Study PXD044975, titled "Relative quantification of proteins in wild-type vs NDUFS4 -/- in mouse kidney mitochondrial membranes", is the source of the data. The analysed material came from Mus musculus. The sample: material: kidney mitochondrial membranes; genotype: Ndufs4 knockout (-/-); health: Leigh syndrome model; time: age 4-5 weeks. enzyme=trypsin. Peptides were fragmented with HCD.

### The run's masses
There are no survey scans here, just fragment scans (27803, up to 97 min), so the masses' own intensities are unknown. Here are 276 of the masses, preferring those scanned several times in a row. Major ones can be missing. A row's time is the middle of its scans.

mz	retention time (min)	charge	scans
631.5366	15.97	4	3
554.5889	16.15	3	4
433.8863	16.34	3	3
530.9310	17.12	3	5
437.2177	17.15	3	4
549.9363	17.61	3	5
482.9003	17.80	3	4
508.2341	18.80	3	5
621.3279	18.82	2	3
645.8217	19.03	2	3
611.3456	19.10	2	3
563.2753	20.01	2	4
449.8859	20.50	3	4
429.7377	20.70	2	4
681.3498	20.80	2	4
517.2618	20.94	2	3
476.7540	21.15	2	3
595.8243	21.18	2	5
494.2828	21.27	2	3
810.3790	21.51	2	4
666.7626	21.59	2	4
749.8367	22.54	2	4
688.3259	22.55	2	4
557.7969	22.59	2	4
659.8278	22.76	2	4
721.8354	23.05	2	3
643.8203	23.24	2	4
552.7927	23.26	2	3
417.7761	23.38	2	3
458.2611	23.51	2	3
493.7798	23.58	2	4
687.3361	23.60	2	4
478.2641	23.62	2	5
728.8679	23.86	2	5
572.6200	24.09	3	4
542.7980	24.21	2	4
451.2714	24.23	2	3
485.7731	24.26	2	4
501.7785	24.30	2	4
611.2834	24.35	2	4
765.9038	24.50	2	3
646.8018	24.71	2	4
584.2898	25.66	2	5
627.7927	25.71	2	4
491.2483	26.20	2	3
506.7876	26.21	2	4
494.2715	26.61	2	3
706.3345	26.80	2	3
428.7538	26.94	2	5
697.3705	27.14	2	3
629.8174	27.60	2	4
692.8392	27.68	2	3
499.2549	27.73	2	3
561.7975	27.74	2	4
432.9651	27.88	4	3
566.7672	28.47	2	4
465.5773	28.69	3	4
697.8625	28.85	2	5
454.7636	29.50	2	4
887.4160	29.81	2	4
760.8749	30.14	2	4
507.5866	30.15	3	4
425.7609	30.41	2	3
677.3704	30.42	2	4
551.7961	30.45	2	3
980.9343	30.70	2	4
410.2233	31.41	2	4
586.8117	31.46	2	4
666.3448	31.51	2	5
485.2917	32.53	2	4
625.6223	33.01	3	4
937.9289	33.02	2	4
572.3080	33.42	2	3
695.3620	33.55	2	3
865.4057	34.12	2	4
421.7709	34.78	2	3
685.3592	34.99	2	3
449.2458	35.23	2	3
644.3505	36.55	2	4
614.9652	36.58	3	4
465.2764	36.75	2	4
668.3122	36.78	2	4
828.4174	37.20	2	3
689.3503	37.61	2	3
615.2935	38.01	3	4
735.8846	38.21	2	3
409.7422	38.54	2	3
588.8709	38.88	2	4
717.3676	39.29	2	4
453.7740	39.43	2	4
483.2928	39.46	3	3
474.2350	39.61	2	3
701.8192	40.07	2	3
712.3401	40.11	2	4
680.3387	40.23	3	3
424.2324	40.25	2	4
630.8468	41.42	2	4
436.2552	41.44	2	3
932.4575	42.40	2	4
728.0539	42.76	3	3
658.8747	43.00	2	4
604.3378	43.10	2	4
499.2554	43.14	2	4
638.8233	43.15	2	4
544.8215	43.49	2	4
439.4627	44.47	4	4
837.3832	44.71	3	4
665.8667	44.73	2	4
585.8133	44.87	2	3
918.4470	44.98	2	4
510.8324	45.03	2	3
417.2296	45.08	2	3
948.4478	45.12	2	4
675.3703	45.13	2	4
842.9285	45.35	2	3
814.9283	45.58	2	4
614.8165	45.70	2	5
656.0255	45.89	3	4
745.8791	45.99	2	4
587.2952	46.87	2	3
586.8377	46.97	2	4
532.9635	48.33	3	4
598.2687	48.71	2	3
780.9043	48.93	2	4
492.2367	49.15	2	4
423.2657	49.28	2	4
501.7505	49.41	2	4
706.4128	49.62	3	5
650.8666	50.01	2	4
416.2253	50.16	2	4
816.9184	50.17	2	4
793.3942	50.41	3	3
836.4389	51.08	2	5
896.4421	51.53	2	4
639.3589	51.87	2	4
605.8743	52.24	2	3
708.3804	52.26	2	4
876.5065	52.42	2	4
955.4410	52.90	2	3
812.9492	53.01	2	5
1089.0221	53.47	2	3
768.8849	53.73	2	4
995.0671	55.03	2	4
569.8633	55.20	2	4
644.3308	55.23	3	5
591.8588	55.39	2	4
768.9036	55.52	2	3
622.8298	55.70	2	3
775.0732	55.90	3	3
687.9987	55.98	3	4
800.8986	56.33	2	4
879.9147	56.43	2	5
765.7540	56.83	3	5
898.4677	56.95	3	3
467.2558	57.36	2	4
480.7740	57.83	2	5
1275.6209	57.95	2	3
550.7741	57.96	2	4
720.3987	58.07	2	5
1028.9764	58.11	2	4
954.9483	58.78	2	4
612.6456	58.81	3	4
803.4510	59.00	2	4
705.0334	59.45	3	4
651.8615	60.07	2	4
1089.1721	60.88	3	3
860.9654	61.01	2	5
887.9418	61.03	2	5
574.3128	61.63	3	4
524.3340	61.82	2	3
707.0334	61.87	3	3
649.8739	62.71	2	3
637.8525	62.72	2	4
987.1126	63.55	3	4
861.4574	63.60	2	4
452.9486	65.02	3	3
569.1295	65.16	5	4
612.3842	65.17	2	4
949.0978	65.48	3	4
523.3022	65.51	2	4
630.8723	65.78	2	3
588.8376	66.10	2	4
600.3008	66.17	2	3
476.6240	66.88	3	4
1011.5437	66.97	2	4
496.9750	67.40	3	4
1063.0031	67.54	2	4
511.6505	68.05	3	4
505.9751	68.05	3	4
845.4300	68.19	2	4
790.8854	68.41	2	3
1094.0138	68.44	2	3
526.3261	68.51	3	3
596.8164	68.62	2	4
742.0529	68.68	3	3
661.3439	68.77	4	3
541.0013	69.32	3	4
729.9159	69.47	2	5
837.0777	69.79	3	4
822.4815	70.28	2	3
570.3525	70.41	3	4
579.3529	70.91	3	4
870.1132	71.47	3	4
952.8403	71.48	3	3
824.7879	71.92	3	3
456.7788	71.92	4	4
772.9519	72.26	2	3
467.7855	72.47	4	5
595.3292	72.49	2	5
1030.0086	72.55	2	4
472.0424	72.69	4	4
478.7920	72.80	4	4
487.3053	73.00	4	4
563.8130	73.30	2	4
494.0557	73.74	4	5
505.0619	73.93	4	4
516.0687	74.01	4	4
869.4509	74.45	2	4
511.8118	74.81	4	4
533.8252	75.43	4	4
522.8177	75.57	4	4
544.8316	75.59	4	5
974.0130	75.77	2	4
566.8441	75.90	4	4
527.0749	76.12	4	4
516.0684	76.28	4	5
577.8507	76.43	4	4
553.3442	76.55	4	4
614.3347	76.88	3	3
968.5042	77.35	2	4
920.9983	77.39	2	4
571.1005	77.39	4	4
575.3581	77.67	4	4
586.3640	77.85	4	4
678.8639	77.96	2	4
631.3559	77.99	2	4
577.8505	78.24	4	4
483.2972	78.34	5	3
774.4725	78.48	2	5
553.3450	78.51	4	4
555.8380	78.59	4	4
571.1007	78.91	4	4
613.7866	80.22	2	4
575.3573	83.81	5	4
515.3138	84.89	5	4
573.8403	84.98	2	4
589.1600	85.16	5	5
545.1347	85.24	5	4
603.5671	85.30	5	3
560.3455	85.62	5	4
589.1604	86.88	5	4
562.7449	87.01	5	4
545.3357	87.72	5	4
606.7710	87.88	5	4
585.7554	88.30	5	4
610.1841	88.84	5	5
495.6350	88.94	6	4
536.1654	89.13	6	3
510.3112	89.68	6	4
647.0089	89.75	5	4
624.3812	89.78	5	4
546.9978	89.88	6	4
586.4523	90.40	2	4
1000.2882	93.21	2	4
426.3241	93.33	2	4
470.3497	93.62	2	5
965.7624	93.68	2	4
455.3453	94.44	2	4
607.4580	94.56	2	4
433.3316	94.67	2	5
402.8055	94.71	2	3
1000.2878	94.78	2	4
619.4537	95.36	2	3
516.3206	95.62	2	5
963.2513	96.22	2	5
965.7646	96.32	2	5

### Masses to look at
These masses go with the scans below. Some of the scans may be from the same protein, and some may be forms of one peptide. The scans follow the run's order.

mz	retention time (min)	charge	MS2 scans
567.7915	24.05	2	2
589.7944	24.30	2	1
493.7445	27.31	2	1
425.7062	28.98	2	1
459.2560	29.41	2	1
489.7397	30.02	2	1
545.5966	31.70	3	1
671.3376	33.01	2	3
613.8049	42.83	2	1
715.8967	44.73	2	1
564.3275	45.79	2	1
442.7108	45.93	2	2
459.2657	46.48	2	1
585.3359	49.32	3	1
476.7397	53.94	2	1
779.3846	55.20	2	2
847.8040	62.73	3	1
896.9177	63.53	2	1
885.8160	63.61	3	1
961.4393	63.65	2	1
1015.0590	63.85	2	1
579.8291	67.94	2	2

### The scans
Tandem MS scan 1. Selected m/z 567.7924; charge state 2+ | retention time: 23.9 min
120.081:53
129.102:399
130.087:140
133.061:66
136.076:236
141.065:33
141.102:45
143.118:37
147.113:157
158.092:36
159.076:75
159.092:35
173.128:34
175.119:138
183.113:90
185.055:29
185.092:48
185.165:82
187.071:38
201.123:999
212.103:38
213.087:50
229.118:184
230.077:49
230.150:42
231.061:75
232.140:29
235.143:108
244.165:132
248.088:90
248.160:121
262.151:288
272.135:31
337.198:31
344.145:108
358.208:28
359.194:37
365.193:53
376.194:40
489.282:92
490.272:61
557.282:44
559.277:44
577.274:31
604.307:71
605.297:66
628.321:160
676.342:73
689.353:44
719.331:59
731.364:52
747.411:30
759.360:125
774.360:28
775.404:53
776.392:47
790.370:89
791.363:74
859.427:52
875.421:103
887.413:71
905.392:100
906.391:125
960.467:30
Proposed sequence: RDWVAMQTK, 99%
Peak labels: [(129.10, "y1-H2O"), (130.09, "y1-NH3"), (147.11, "y1"), (159.09, "immonium W"), (230.15, "y2-H2O"), (248.16, "y2"), (272.14, "b2"), (358.21, "y3-H2O"), (359.19, "y3-NH3"), (557.28, "b4"), (559.28, "parent-NH3^2+"), (628.32, "b5"), (731.36, "a6"), (759.36, "b6"), (859.43, "a7"), (887.41, "b7"), (960.47, "y8-H2O")]

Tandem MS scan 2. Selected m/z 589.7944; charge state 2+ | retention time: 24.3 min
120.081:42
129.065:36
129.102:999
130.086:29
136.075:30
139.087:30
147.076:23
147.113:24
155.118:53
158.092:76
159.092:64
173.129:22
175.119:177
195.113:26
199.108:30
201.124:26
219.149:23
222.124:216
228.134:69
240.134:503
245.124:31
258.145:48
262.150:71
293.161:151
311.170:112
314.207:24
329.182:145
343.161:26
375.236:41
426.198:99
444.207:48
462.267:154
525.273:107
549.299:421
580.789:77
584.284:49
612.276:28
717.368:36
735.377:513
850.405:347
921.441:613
Proposed sequence: EKADWSSLSR, 99%
Peak labels: [(158.09, "y1-NH3"), (159.09, "immonium W"), (173.13, "internal-SL-CO"), (175.12, "y1"), (201.12, "internal-SL"), (240.13, "b2-H2O"), (245.12, "y2-NH3"), (258.15, "b2"), (262.15, "y2"), (311.17, "b3-H2O"), (329.18, "b3"), (375.24, "y3"), (426.20, "b4-H2O"), (444.21, "b4"), (462.27, "y4"), (525.27, "y9^2+"), (549.30, "y5"), (580.79, "parent-H2O^2+"), (612.28, "b5-H2O"), (717.37, "y6-H2O"), (735.38, "y6"), (850.41, "y7"), (921.44, "y8")]

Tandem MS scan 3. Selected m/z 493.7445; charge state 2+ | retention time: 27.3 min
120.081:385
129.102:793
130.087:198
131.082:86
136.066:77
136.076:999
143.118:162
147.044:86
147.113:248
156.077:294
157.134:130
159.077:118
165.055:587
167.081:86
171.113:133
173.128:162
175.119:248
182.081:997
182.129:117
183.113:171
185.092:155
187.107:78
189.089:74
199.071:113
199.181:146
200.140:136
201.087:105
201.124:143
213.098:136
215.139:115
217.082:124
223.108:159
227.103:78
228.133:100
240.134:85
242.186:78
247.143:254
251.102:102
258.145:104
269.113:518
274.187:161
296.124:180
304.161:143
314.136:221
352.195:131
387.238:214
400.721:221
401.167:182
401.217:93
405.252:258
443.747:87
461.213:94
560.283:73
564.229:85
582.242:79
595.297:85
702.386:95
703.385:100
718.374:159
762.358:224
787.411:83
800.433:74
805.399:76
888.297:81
Proposed sequence: KLYPSESY, 95%
Peak labels: [(136.08, "immonium Y"), (182.08, "y1"), (242.19, "b2"), (251.10, "y2-H2O"), (269.11, "y2"), (296.12, "internal-PSE-H2O"), (314.14, "internal-PSE"), (387.24, "b3-H2O"), (401.17, "internal-PSES"), (405.25, "b3"), (564.23, "y5-H2O"), (582.24, "y5"), (718.37, "b6"), (787.41, "b7-H2O"), (805.40, "b7")]

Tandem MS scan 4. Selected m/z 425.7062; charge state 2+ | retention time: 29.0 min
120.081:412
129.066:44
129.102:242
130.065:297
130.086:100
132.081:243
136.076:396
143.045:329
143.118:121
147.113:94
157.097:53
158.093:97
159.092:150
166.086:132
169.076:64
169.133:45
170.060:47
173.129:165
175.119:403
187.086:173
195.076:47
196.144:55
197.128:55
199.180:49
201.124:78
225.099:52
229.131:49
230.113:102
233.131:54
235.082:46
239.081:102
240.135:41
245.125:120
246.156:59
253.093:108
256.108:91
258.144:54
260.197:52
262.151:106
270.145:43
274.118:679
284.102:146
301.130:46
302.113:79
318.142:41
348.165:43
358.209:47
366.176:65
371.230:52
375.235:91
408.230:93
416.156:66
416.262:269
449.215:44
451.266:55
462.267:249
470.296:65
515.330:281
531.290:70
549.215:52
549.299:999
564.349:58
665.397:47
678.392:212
Relative to scan 2, this peptide measures about 328.18 Da lighter. The peaks in common include that scan's y1, y2, y3, y4 and y5.
Proposed sequence: DWSSLSR, 99%
Peak labels: [(158.09, "y1-NH3"), (159.09, "immonium W"), (175.12, "y1"), (245.13, "y2-NH3"), (262.15, "y2"), (274.12, "a2"), (284.10, "b2-H2O"), (302.11, "b2"), (358.21, "y3-NH3"), (375.24, "y3"), (462.27, "y4"), (531.29, "y5-H2O"), (549.30, "y5")]

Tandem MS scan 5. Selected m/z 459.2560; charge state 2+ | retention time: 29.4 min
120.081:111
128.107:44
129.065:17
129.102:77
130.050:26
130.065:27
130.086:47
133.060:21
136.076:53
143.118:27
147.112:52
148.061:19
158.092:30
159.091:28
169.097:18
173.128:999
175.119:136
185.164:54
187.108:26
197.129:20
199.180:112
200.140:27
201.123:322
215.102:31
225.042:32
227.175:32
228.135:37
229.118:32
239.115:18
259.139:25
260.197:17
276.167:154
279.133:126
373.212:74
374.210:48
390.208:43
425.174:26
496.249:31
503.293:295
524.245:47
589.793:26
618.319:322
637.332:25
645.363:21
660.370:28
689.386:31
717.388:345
Proposed sequence: SLVDLNTR, 99%
Peak labels: [(158.09, "y1-NH3"), (173.13, "a2"), (175.12, "y1"), (187.11, "internal-VD-CO"), (200.14, "internal-LN-CO"), (201.12, "b2"), (215.10, "internal-VD"), (228.14, "internal-LN"), (229.12, "internal-DL"), (259.14, "y2-NH3"), (276.17, "y2"), (390.21, "y3"), (503.29, "y4"), (618.32, "y5"), (717.39, "y6")]

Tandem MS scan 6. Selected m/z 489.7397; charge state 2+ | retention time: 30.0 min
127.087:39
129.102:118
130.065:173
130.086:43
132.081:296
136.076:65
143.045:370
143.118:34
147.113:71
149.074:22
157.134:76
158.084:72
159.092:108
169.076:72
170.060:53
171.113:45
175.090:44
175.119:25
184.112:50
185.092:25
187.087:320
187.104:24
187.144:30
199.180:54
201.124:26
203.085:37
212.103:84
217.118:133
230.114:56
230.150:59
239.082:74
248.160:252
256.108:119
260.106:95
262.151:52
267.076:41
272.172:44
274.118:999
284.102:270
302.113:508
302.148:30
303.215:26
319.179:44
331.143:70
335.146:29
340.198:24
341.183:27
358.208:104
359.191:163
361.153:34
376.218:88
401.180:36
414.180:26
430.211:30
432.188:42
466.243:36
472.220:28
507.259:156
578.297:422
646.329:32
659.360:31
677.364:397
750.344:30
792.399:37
Against scan 1, the neutral mass is about 156.11 Da lighter. Shared peaks include that scan's y1 and y2. Shifted by that mass: scan 1's b4 to 401.18 (b3 here), b5 to 472.22 (b4 here).
Proposed sequence: DWVAMQTK, 99%
Peak labels: [(129.10, "y1-H2O"), (130.09, "y1-NH3"), (143.12, "internal-VA-CO"), (147.11, "y1"), (159.09, "immonium W"), (171.11, "internal-VA"), (175.09, "internal-AM-CO"), (203.09, "internal-AM"), (212.10, "internal-QT-H2O"), (230.11, "internal-QT"), (230.15, "y2-H2O"), (248.16, "y2"), (260.11, "internal-MQ"), (274.12, "a2"), (284.10, "b2-H2O"), (302.11, "b2"), (331.14, "internal-AMQ"), (358.21, "y3-H2O"), (359.19, "y3-NH3"), (361.15, "internal-MQT"), (376.22, "y3"), (401.18, "b3"), (430.21, "internal-VAMQ"), (432.19, "internal-AMQT"), (472.22, "b4"), (507.26, "y4"), (578.30, "y5"), (659.36, "y6-H2O"), (677.36, "y6")]

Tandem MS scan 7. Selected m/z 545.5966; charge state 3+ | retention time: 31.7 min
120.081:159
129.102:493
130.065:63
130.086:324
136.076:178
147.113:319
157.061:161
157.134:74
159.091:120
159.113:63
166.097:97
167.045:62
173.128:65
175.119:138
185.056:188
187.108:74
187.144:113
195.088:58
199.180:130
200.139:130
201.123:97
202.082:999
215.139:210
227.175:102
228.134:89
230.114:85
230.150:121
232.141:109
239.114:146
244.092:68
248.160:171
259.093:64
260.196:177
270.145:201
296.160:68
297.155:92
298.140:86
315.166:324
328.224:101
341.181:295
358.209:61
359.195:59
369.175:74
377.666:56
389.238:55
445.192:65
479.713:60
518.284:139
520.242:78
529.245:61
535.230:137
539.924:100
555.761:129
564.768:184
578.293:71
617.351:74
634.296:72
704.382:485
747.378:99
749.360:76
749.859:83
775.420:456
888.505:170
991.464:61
Compared with scan 6, the neutral mass is about 656.30 Da heavier. The peaks in common include scan 6's y1, y2 and y5.
Proposed sequence: HTFDRDWVAMQTK, 99%
Peak labels: [(120.08, "immonium F"), (129.10, "y1-H2O"), (130.09, "y1-NH3"), (147.11, "y1"), (159.09, "immonium W"), (230.15, "y2-H2O"), (239.11, "b2"), (248.16, "y2"), (358.21, "y3-H2O"), (359.20, "y3-NH3"), (377.67, "b6-H2O^2+"), (479.71, "b7^2+"), (520.24, "b8-H2O^2+"), (529.25, "b8^2+"), (539.92, "parent-NH3^3+"), (555.76, "b9-H2O^2+"), (564.77, "b9^2+"), (578.29, "y5"), (749.36, "y12^2+"), (749.86, "y12^2+ isotope")]

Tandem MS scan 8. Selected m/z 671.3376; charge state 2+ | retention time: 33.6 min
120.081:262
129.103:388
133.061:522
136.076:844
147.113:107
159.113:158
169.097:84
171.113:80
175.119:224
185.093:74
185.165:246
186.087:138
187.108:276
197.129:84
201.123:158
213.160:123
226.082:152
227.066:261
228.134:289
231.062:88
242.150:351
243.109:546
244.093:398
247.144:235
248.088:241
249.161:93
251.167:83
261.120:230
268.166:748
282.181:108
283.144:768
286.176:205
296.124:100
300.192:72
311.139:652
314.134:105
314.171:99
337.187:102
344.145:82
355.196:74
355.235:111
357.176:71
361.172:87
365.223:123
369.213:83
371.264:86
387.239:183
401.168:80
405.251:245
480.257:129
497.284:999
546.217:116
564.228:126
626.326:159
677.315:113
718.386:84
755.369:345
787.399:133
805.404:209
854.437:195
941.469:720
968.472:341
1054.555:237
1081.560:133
Against scan 3, the neutral mass is about 355.19 Da heavier. Recurring here: scan 3's b3, b6 and b7.
Proposed sequence: KLYPSESYLQN, 99%
Peak labels: [(133.06, "y1"), (136.08, "immonium Y"), (243.11, "y2-H2O"), (244.09, "y2-NH3"), (261.12, "y2"), (296.12, "internal-PSE-H2O"), (314.13, "internal-PSE"), (357.18, "y3-NH3"), (387.24, "b3-H2O"), (401.17, "internal-PSES"), (405.25, "b3"), (564.23, "internal-PSESY"), (677.32, "internal-PSESYL"), (718.39, "b6"), (787.40, "b7-H2O"), (805.40, "b7"), (968.47, "b8"), (1081.56, "b9")]

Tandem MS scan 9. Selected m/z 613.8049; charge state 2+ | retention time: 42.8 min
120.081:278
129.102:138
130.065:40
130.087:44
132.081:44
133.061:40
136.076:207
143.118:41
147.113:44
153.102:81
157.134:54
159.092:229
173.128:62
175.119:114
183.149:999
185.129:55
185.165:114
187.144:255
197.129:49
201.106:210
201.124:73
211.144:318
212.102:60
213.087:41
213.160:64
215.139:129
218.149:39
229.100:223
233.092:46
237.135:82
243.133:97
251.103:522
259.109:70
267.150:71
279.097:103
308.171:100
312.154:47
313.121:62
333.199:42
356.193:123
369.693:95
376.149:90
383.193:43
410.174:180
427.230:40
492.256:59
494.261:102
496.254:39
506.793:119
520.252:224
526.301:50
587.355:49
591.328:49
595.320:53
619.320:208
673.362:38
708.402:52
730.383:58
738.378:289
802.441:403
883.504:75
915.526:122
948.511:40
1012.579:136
Proposed sequence: DYPLPDVAHVT, 85%
Peak labels: [(136.08, "immonium Y"), (201.12, "y2-H2O"), (251.10, "a2"), (279.10, "b2"), (308.17, "internal-VAH"), (312.15, "internal-PDV"), (356.19, "y3"), (369.69, "y7^2+"), (376.15, "b3"), (383.19, "internal-PDVA"), (427.23, "y4"), (520.25, "internal-PDVAH"), (526.30, "y5"), (619.32, "internal-PDVAHV"), (738.38, "y7"), (948.51, "y9")]

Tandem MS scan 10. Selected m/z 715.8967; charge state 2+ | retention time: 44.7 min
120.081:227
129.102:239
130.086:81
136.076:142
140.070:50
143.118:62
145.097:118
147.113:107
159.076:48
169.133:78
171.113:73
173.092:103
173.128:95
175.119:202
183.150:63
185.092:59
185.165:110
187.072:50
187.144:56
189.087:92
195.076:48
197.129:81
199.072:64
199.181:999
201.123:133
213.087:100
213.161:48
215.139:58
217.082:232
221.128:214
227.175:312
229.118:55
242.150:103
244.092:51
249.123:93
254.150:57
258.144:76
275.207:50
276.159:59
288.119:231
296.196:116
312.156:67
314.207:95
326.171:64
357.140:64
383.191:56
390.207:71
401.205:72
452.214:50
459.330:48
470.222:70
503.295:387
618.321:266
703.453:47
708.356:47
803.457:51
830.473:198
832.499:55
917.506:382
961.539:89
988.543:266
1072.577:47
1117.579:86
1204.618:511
Against scan 5, the neutral mass is about 513.28 Da heavier. Recurring here: scan 5's y1, y3, y4 and y5.
Proposed sequence: LISEASLVDLNTR, 99%
Peak labels: [(159.08, "internal-AS"), (173.13, "internal-IS-CO"), (175.12, "y1"), (185.17, "internal-LV-CO"), (189.09, "internal-SE-CO"), (199.07, "internal-SE-H2O"), (199.18, "a2"), (201.12, "internal-IS"), (213.16, "internal-LV"), (217.08, "internal-SE"), (227.18, "b2"), (229.12, "internal-DL"), (288.12, "internal-SEA"), (296.20, "b3-H2O"), (314.21, "b3"), (390.21, "y3"), (401.21, "internal-ISEA"), (503.30, "y4"), (618.32, "y5"), (830.47, "y7"), (917.51, "y8"), (988.54, "y9"), (1117.58, "y10"), (1204.62, "y11")]

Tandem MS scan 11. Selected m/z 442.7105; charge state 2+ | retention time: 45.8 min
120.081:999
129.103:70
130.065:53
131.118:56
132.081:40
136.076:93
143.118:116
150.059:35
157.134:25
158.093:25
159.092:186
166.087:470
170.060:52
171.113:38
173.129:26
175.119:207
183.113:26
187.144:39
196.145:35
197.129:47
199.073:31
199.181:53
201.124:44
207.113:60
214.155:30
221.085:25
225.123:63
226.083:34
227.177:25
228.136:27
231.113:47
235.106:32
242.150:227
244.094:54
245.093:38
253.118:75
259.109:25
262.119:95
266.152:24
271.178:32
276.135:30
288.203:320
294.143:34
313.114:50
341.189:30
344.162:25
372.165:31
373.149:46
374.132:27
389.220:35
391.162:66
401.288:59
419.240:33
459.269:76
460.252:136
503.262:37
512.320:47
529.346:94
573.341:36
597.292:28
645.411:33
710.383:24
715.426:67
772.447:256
Proposed sequence: IQFNESF, 95%
Peak labels: [(120.08, "immonium F"), (166.09, "y1"), (214.16, "a2"), (225.12, "b2-NH3"), (235.11, "y2-H2O"), (242.15, "b2"), (253.12, "y2"), (373.15, "internal-FNE-H2O"), (389.22, "b3"), (391.16, "internal-FNE"), (503.26, "b4")]

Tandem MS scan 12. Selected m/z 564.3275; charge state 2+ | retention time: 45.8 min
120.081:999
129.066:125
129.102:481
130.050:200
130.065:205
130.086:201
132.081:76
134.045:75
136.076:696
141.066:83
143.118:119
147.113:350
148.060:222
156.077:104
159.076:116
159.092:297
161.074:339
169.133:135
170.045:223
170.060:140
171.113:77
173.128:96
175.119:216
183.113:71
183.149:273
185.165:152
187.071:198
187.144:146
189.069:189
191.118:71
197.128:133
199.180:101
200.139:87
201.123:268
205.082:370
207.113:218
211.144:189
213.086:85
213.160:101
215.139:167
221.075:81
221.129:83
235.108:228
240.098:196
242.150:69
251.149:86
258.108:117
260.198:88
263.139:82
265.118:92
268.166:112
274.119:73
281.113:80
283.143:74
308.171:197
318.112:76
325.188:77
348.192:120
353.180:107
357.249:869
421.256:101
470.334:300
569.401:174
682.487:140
Proposed sequence: GMEQIVLPIK, 99%
Peak labels: [(129.10, "y1-H2O"), (130.09, "y1-NH3"), (147.11, "y1"), (161.07, "a2"), (189.07, "b2"), (260.20, "y2"), (318.11, "b3"), (357.25, "y3"), (470.33, "y4"), (569.40, "y5"), (682.49, "y6")]

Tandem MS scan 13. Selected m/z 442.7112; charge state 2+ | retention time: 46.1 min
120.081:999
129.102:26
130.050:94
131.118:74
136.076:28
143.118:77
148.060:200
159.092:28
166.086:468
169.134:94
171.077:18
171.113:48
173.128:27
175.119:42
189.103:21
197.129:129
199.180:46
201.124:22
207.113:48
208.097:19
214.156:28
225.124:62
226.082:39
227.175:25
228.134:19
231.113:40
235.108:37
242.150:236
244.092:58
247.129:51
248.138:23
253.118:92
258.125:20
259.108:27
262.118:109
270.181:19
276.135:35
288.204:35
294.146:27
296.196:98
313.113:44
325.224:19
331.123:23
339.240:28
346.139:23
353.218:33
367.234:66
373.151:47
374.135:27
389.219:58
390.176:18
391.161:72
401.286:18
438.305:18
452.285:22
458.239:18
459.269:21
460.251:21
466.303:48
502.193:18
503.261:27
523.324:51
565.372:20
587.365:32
Same precursor as scan 11 and at about the same time. Recurring here: scan 11's b2, b3, b4, y1 and y2.
Proposed sequence: IQFNESF, 90%
Peak labels: [(120.08, "immonium F"), (166.09, "y1"), (214.16, "a2"), (225.12, "b2-NH3"), (226.08, "internal-NE-H2O"), (235.11, "y2-H2O"), (242.15, "b2"), (244.09, "internal-NE"), (248.14, "internal-QF-CO"), (253.12, "y2"), (262.12, "internal-FN"), (276.14, "internal-QF"), (313.11, "internal-NES-H2O"), (331.12, "internal-NES"), (373.15, "internal-FNE-H2O"), (389.22, "b3"), (390.18, "internal-QFN"), (391.16, "internal-FNE"), (503.26, "b4")]

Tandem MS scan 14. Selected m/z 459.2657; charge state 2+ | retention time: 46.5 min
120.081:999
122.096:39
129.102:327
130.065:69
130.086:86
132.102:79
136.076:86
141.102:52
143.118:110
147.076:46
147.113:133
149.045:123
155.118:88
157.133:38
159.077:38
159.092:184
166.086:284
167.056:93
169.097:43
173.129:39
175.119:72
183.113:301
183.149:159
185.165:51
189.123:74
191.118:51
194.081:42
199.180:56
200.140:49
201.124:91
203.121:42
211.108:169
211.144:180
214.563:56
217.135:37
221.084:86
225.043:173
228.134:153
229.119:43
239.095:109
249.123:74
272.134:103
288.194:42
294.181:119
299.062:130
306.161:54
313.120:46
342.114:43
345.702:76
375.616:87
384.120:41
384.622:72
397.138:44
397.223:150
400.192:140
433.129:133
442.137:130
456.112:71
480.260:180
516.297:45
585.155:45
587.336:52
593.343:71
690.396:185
Proposed sequence: LNPLWFK, 98%
Peak labels: [(120.08, "immonium F"), (129.10, "y1-H2O"), (130.09, "y1-NH3"), (147.11, "y1"), (159.09, "immonium W"), (200.14, "a2"), (211.11, "b2-NH3"), (228.13, "b2"), (294.18, "y2"), (345.70, "y5^2+"), (397.22, "internal-PLW"), (480.26, "y3"), (593.34, "y4"), (690.40, "y5")]

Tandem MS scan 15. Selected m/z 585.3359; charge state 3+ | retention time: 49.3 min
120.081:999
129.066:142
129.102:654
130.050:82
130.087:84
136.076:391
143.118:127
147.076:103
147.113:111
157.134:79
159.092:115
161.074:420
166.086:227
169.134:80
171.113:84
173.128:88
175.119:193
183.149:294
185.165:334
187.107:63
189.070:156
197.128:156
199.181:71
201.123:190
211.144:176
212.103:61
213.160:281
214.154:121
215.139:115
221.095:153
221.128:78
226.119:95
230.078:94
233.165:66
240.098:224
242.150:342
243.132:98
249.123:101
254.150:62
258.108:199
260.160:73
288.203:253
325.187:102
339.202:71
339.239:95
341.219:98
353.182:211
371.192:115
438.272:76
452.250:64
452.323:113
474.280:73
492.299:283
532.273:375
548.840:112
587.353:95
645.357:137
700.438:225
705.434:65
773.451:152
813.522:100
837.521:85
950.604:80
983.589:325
Against scan 12, this peptide measures about 626.35 Da heavier. Shared peaks include that scan's b2 and y1. Shifted by that mass: that scan's y3 to 983.59 (y9 here).
Proposed sequence: GMEQIVLPIKLPSSNK, 90%
Peak labels: [(129.10, "y1-H2O"), (130.09, "y1-NH3"), (147.11, "y1"), (161.07, "a2"), (166.09, "y3-NH3^2+"), (189.07, "b2"), (339.24, "internal-PIK"), (341.22, "internal-QIV"), (353.18, "internal-EQI-H2O"), (371.19, "internal-EQI"), (452.32, "internal-LPIK"), (492.30, "y9^2+"), (532.27, "y5"), (548.84, "y10^2+"), (645.36, "y6"), (773.45, "y7"), (983.59, "y9")]

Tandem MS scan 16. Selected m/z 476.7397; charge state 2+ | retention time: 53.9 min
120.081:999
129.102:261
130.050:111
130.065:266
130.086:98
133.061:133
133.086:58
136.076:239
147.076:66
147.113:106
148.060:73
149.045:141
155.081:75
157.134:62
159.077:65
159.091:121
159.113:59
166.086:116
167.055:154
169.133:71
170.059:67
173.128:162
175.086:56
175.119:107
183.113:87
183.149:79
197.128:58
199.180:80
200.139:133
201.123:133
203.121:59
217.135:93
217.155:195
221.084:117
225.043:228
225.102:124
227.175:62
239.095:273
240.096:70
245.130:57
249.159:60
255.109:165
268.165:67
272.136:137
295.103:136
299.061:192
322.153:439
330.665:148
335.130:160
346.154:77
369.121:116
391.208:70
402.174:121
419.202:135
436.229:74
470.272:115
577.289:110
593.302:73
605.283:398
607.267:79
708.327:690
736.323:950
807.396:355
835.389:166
Proposed sequence: DRFWMVV, 95%
Peak labels: [(120.08, "immonium F"), (159.09, "immonium W"), (217.16, "y2"), (255.11, "b2-NH3"), (272.14, "b2"), (391.21, "a3"), (402.17, "b3-NH3"), (419.20, "b3"), (577.29, "a4"), (605.28, "b4"), (708.33, "a5"), (736.32, "b5"), (807.40, "a6"), (835.39, "b6")]

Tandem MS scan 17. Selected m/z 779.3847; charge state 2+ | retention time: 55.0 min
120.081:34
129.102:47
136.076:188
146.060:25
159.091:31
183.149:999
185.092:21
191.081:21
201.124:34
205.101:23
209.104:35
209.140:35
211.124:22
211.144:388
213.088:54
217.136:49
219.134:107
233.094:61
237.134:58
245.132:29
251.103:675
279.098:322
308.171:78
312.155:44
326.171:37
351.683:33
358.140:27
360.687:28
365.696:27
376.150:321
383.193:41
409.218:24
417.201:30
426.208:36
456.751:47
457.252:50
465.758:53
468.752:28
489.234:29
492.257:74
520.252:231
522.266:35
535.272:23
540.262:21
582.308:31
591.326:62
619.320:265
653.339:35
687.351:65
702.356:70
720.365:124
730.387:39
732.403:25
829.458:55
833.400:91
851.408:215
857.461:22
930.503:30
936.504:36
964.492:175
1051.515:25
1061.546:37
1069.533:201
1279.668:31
Compared with scan 9, the neutral mass is about 331.16 Da heavier. Shared peaks include that scan's b2 and b3. Shifted by that mass, divided by the ion's charge: scan 9's y3 to 687.35 (y6 here), y5 to 857.46 (y8 here), y7 to 1069.53 (y10 here), y7^2+ to 535.27 (y10^2+ here), y9 to 1279.67 (y12 here).
Proposed sequence: DYPLPDVAHVTMLS, 80%
Peak labels: [(136.08, "immonium Y"), (201.12, "y2-H2O"), (219.13, "y2"), (251.10, "a2"), (279.10, "b2"), (308.17, "internal-VAH"), (312.16, "internal-PDV"), (326.17, "internal-LPD"), (358.14, "b3-H2O"), (376.15, "b3"), (383.19, "internal-PDVA"), (409.22, "internal-AHVT"), (489.23, "b4"), (520.25, "internal-PDVAH"), (535.27, "y10^2+"), (619.32, "internal-PDVAHV"), (687.35, "y6"), (857.46, "y8"), (1051.52, "y10-H2O"), (1069.53, "y10"), (1279.67, "y12")]

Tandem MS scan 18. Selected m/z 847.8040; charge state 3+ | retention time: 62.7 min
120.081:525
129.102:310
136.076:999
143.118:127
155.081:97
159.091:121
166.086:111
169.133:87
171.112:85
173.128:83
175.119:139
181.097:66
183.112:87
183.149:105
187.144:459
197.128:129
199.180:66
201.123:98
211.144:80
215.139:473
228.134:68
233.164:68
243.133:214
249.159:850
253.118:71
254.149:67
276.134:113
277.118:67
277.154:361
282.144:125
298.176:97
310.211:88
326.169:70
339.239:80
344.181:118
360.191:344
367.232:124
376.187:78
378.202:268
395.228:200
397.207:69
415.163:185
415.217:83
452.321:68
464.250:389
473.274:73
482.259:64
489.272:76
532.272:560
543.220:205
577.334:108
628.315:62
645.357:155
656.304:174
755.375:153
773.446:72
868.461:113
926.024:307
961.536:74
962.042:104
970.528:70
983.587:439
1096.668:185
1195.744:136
Compared with scan 15, the neutral mass is about 787.40 Da heavier. Recurring here: that scan's y5, y6, y7 and y9.
Proposed sequence: YLTLEAPGMEQIVLPIKLPSSNK, 90%
Peak labels: [(129.10, "y1-H2O"), (136.08, "immonium Y"), (155.08, "internal-PG"), (166.09, "y3-NH3^2+"), (183.15, "internal-LP-CO"), (187.14, "internal-LT-CO"), (197.13, "internal-LT-H2O"), (211.14, "internal-LP"), (215.14, "internal-LT"), (243.13, "internal-LE"), (249.16, "a2"), (277.15, "b2"), (298.18, "internal-LPS"), (310.21, "internal-VLP"), (326.17, "internal-TLE-H2O"), (339.24, "internal-PIK"), (344.18, "internal-TLE"), (360.19, "b3-H2O"), (378.20, "b3"), (415.16, "internal-PGME"), (415.22, "internal-TLEA"), (452.32, "internal-LPIK"), (473.27, "b4-H2O"), (532.27, "y5"), (543.22, "internal-PGMEQ"), (645.36, "y6"), (656.30, "internal-PGMEQI"), (773.45, "y7"), (926.02, "y17^2+"), (961.54, "y18^2+"), (962.04, "y18^2+ isotope"), (983.59, "y9"), (1096.67, "y10"), (1195.74, "y11")]

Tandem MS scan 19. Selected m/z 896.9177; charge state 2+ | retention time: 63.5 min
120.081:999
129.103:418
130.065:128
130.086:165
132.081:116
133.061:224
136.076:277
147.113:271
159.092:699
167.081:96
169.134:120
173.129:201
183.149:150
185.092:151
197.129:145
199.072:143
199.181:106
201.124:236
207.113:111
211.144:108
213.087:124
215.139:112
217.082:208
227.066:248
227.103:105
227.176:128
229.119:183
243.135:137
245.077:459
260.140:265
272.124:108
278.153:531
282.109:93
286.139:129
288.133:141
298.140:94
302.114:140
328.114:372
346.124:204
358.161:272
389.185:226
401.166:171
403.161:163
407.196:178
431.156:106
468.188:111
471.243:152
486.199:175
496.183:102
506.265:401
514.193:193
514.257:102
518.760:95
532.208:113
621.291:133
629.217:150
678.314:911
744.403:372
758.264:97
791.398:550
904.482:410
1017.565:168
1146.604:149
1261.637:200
Proposed sequence: EDTWDELLIGDVEMK, 99%
Peak labels: [(129.10, "y1-H2O"), (130.09, "y1-NH3"), (147.11, "y1"), (159.09, "immonium W"), (199.18, "internal-LL-CO"), (201.12, "internal-VE-CO"), (215.14, "internal-EL-CO"), (217.08, "a2"), (227.07, "b2-H2O"), (227.18, "internal-LL"), (229.12, "internal-VE"), (243.14, "internal-EL"), (245.08, "b2"), (260.14, "internal-TW-CO"), (272.12, "internal-GDV"), (278.15, "y2"), (286.14, "internal-IGD"), (288.13, "internal-TW"), (302.11, "internal-WD"), (328.11, "b3-H2O"), (346.12, "b3"), (358.16, "internal-DEL"), (389.19, "y3-H2O"), (401.17, "internal-GDVE"), (403.16, "internal-DTW"), (407.20, "y3"), (431.16, "internal-WDE"), (471.24, "internal-DELL"), (506.27, "y4"), (514.19, "b4-H2O"), (532.21, "b4"), (621.29, "y5"), (629.22, "b5-H2O"), (678.31, "y6"), (758.26, "b6-H2O"), (791.40, "y7"), (904.48, "y8"), (1017.57, "y9"), (1146.60, "y10"), (1261.64, "y11")]

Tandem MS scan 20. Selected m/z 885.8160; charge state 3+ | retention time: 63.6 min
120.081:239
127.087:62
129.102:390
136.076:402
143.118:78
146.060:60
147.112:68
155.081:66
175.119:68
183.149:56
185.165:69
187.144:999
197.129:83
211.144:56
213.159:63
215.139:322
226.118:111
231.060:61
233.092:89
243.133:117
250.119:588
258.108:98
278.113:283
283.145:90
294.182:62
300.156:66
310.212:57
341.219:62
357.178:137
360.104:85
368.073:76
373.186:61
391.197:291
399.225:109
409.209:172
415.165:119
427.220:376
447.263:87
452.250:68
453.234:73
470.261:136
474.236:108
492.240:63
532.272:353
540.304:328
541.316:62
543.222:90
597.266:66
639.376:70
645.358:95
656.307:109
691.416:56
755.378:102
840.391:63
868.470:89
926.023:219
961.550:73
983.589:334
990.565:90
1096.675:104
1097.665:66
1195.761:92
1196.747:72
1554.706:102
Relative to scan 18, this peptide measures about 114.04 Da heavier. The peaks in common include scan 18's y5, y6, y9, y10, y17^2+ and y18^2+. Moved by the same mass: scan 18's b2 to 391.20 (b3 here), b3 to 492.24 (b4 here).
Proposed sequence: NYLTLEAPGMEQIVLPIKLPSSNK, 90%
Peak labels: [(129.10, "y1-H2O"), (136.08, "immonium Y"), (147.11, "y1"), (226.12, "internal-APG"), (250.12, "a2"), (278.11, "b2"), (310.21, "internal-VLP"), (341.22, "internal-QIV"), (373.19, "b3-H2O"), (391.20, "b3"), (415.17, "internal-PGME"), (470.26, "internal-EQIV"), (474.24, "b4-H2O"), (492.24, "b4"), (532.27, "y5"), (543.22, "internal-PGMEQ"), (645.36, "y6"), (656.31, "internal-PGMEQI"), (926.02, "y17^2+"), (961.55, "y18^2+"), (983.59, "y9"), (1096.68, "y10")]

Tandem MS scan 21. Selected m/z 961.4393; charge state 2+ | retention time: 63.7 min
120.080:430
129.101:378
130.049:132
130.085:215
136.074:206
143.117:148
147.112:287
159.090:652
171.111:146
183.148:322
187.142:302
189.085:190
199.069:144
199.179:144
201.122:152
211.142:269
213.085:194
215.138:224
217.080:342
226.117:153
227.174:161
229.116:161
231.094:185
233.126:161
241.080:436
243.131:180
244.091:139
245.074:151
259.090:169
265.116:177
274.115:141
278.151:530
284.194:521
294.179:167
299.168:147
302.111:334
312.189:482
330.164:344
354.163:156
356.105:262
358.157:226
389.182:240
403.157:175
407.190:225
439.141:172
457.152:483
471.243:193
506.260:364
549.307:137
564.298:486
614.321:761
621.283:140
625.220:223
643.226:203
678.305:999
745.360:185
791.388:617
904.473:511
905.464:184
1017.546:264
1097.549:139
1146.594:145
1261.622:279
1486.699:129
Against scan 19, the neutral mass is about 129.04 Da heavier. Shared peaks include scan 19's y4, y5, y6, y7, y8, y9, y10 and y11.
Proposed sequence: EEDTWDELLIGDVEMK, 99%
Peak labels: [(129.10, "y1-H2O"), (130.09, "y1-NH3"), (143.12, "internal-IG-CO"), (147.11, "y1"), (159.09, "immonium W"), (171.11, "internal-IG"), (189.09, "internal-DT-CO"), (199.07, "internal-DT-H2O"), (199.18, "internal-LL-CO"), (201.12, "internal-VE-CO"), (215.14, "internal-EL-CO"), (217.08, "internal-DT"), (227.17, "internal-LL"), (229.12, "internal-VE"), (231.09, "a2"), (241.08, "b2-H2O"), (243.13, "internal-EL"), (245.07, "internal-ED"), (259.09, "b2"), (274.12, "internal-WD-CO"), (278.15, "y2"), (284.19, "internal-LIG"), (302.11, "internal-WD"), (356.11, "b3-H2O"), (358.16, "internal-DEL"), (389.18, "y3-H2O"), (403.16, "internal-DTW"), (407.19, "y3"), (457.15, "b4-H2O"), (471.24, "internal-DELL"), (506.26, "y4"), (621.28, "y5"), (643.23, "b5-H2O"), (678.31, "y6"), (791.39, "y7"), (904.47, "y8"), (1017.55, "y9"), (1146.59, "y10"), (1261.62, "y11")]

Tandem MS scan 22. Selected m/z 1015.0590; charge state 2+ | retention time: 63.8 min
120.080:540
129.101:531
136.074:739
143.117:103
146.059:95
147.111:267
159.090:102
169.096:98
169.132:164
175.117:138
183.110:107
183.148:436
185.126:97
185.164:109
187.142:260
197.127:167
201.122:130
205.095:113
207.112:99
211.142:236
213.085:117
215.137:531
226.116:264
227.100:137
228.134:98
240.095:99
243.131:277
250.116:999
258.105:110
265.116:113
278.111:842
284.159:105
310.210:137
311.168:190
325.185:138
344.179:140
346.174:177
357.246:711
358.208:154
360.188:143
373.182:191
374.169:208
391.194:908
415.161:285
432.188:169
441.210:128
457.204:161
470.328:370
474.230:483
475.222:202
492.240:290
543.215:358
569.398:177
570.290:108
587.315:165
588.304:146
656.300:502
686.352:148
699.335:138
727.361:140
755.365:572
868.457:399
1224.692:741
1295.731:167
Relative to scan 20, the neutral mass is about 626.32 Da lighter. The peaks in common include scan 20's b2, b3, b4 and y1.
Proposed sequence: NYLTLEAPGMEQIVLPIK, 99%
Peak labels: [(129.10, "y1-H2O"), (136.07, "immonium Y"), (147.11, "y1"), (169.10, "internal-AP"), (183.15, "internal-LP-CO"), (187.14, "internal-LT-CO"), (197.13, "internal-LT-H2O"), (211.14, "internal-LP"), (215.14, "internal-LT"), (226.12, "internal-APG"), (240.10, "internal-EQ-H2O"), (243.13, "internal-LE"), (250.12, "a2"), (258.11, "internal-EQ"), (278.11, "b2"), (310.21, "internal-VLP"), (344.18, "internal-TLE"), (357.25, "y3"), (373.18, "b3-H2O"), (374.17, "b3-NH3"), (391.19, "b3"), (415.16, "internal-PGME"), (470.33, "y4"), (474.23, "b4-H2O"), (492.24, "b4"), (543.22, "internal-PGMEQ"), (569.40, "y5"), (587.32, "b5-H2O"), (656.30, "internal-PGMEQI"), (1224.69, "y11"), (1295.73, "y12")]

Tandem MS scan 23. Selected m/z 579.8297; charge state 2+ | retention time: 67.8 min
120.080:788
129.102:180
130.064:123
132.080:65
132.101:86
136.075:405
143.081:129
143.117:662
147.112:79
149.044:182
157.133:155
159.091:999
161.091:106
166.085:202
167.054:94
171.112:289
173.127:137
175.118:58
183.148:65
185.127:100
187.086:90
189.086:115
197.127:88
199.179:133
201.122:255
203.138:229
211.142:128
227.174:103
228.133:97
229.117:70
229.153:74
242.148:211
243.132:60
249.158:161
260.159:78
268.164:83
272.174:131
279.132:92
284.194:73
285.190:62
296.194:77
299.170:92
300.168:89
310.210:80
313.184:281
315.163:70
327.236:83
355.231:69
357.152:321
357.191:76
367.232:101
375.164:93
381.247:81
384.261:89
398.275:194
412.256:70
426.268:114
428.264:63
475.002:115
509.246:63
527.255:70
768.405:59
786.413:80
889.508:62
Proposed sequence: STWLGVAALGLA, 85%
Peak labels: [(159.09, "immonium W"), (161.09, "a2"), (185.13, "y2-H2O"), (189.09, "b2"), (203.14, "y2"), (228.13, "internal-GVA"), (242.15, "y3-H2O"), (260.16, "y3"), (284.19, "internal-LGL"), (299.17, "internal-GVAA"), (313.18, "internal-AALG"), (355.23, "y4-H2O"), (357.15, "b3-H2O"), (357.19, "internal-WLG"), (375.16, "b3"), (527.26, "b5-H2O"), (768.41, "b8-H2O"), (786.41, "b8")]

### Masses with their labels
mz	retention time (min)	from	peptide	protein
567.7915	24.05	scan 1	RDWVAMQTK	Cox4i1
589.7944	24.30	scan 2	EKADWSSLSR	Cox4i1
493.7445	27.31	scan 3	KLYPSESY	Mtarc2
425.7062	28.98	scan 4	DWSSLSR	Cox4i1
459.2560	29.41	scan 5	SLVDLNTR	Mtarc2
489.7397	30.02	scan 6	DWVAMQTK	Cox4i1
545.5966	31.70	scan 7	HTFDRDWVAMQTK	Cox4i1
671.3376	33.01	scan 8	KLYPSESYLQN	Mtarc2
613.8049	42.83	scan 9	DYPLPDVAHVT	Cox4i1
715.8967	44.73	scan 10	LISEASLVDLNTR	Mtarc2
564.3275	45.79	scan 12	GMEQIVLPIK	Mtarc2
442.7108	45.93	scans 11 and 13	IQFNESF	Cox4i1
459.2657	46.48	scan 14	LNPLWFK	Hsdl2
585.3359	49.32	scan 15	GMEQIVLPIKLPSSNK	Mtarc2
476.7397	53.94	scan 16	DRFWMVV	Mtarc2
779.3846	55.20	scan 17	DYPLPDVAHVTMLS (uncertain)	Cox4i1, if the peptide is right
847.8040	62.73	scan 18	YLTLEAPGMEQIVLPIKLPSSNK	Mtarc2
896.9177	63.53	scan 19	EDTWDELLIGDVEMK	Mtarc2
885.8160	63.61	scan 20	NYLTLEAPGMEQIVLPIKLPSSNK	Mtarc2
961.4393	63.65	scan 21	EEDTWDELLIGDVEMK	Mtarc2
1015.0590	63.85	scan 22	NYLTLEAPGMEQIVLPIK	Mtarc2
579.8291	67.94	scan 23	STWLGVAALGLA	Mtarc2 (or a close relative)

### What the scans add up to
- Scans 1, 2, 4, 6, 7, 9, 11 and 13: 7 peptides of Cytochrome c oxidase subunit 4 isoform 1, mitochondrial (Cox4i1, P19783). These scans cover residues 43-53, 66-75, 84-90 and 131-143 of its 169 residues. Scan 17 may belong here too.
- Scans 3, 5, 8, 10, 12, 15, 16, 18, 19, 20, 21, 22 and 23: 13 peptides of Mitochondrial amidoxime reducing component 2 (Mtarc2, Q922Q1). These scans cover residues 20-31, 90-96, 121-144, 193-203, 216-228 and 251-266 of its 338 residues. 1 of the peptides could also come from a close relative.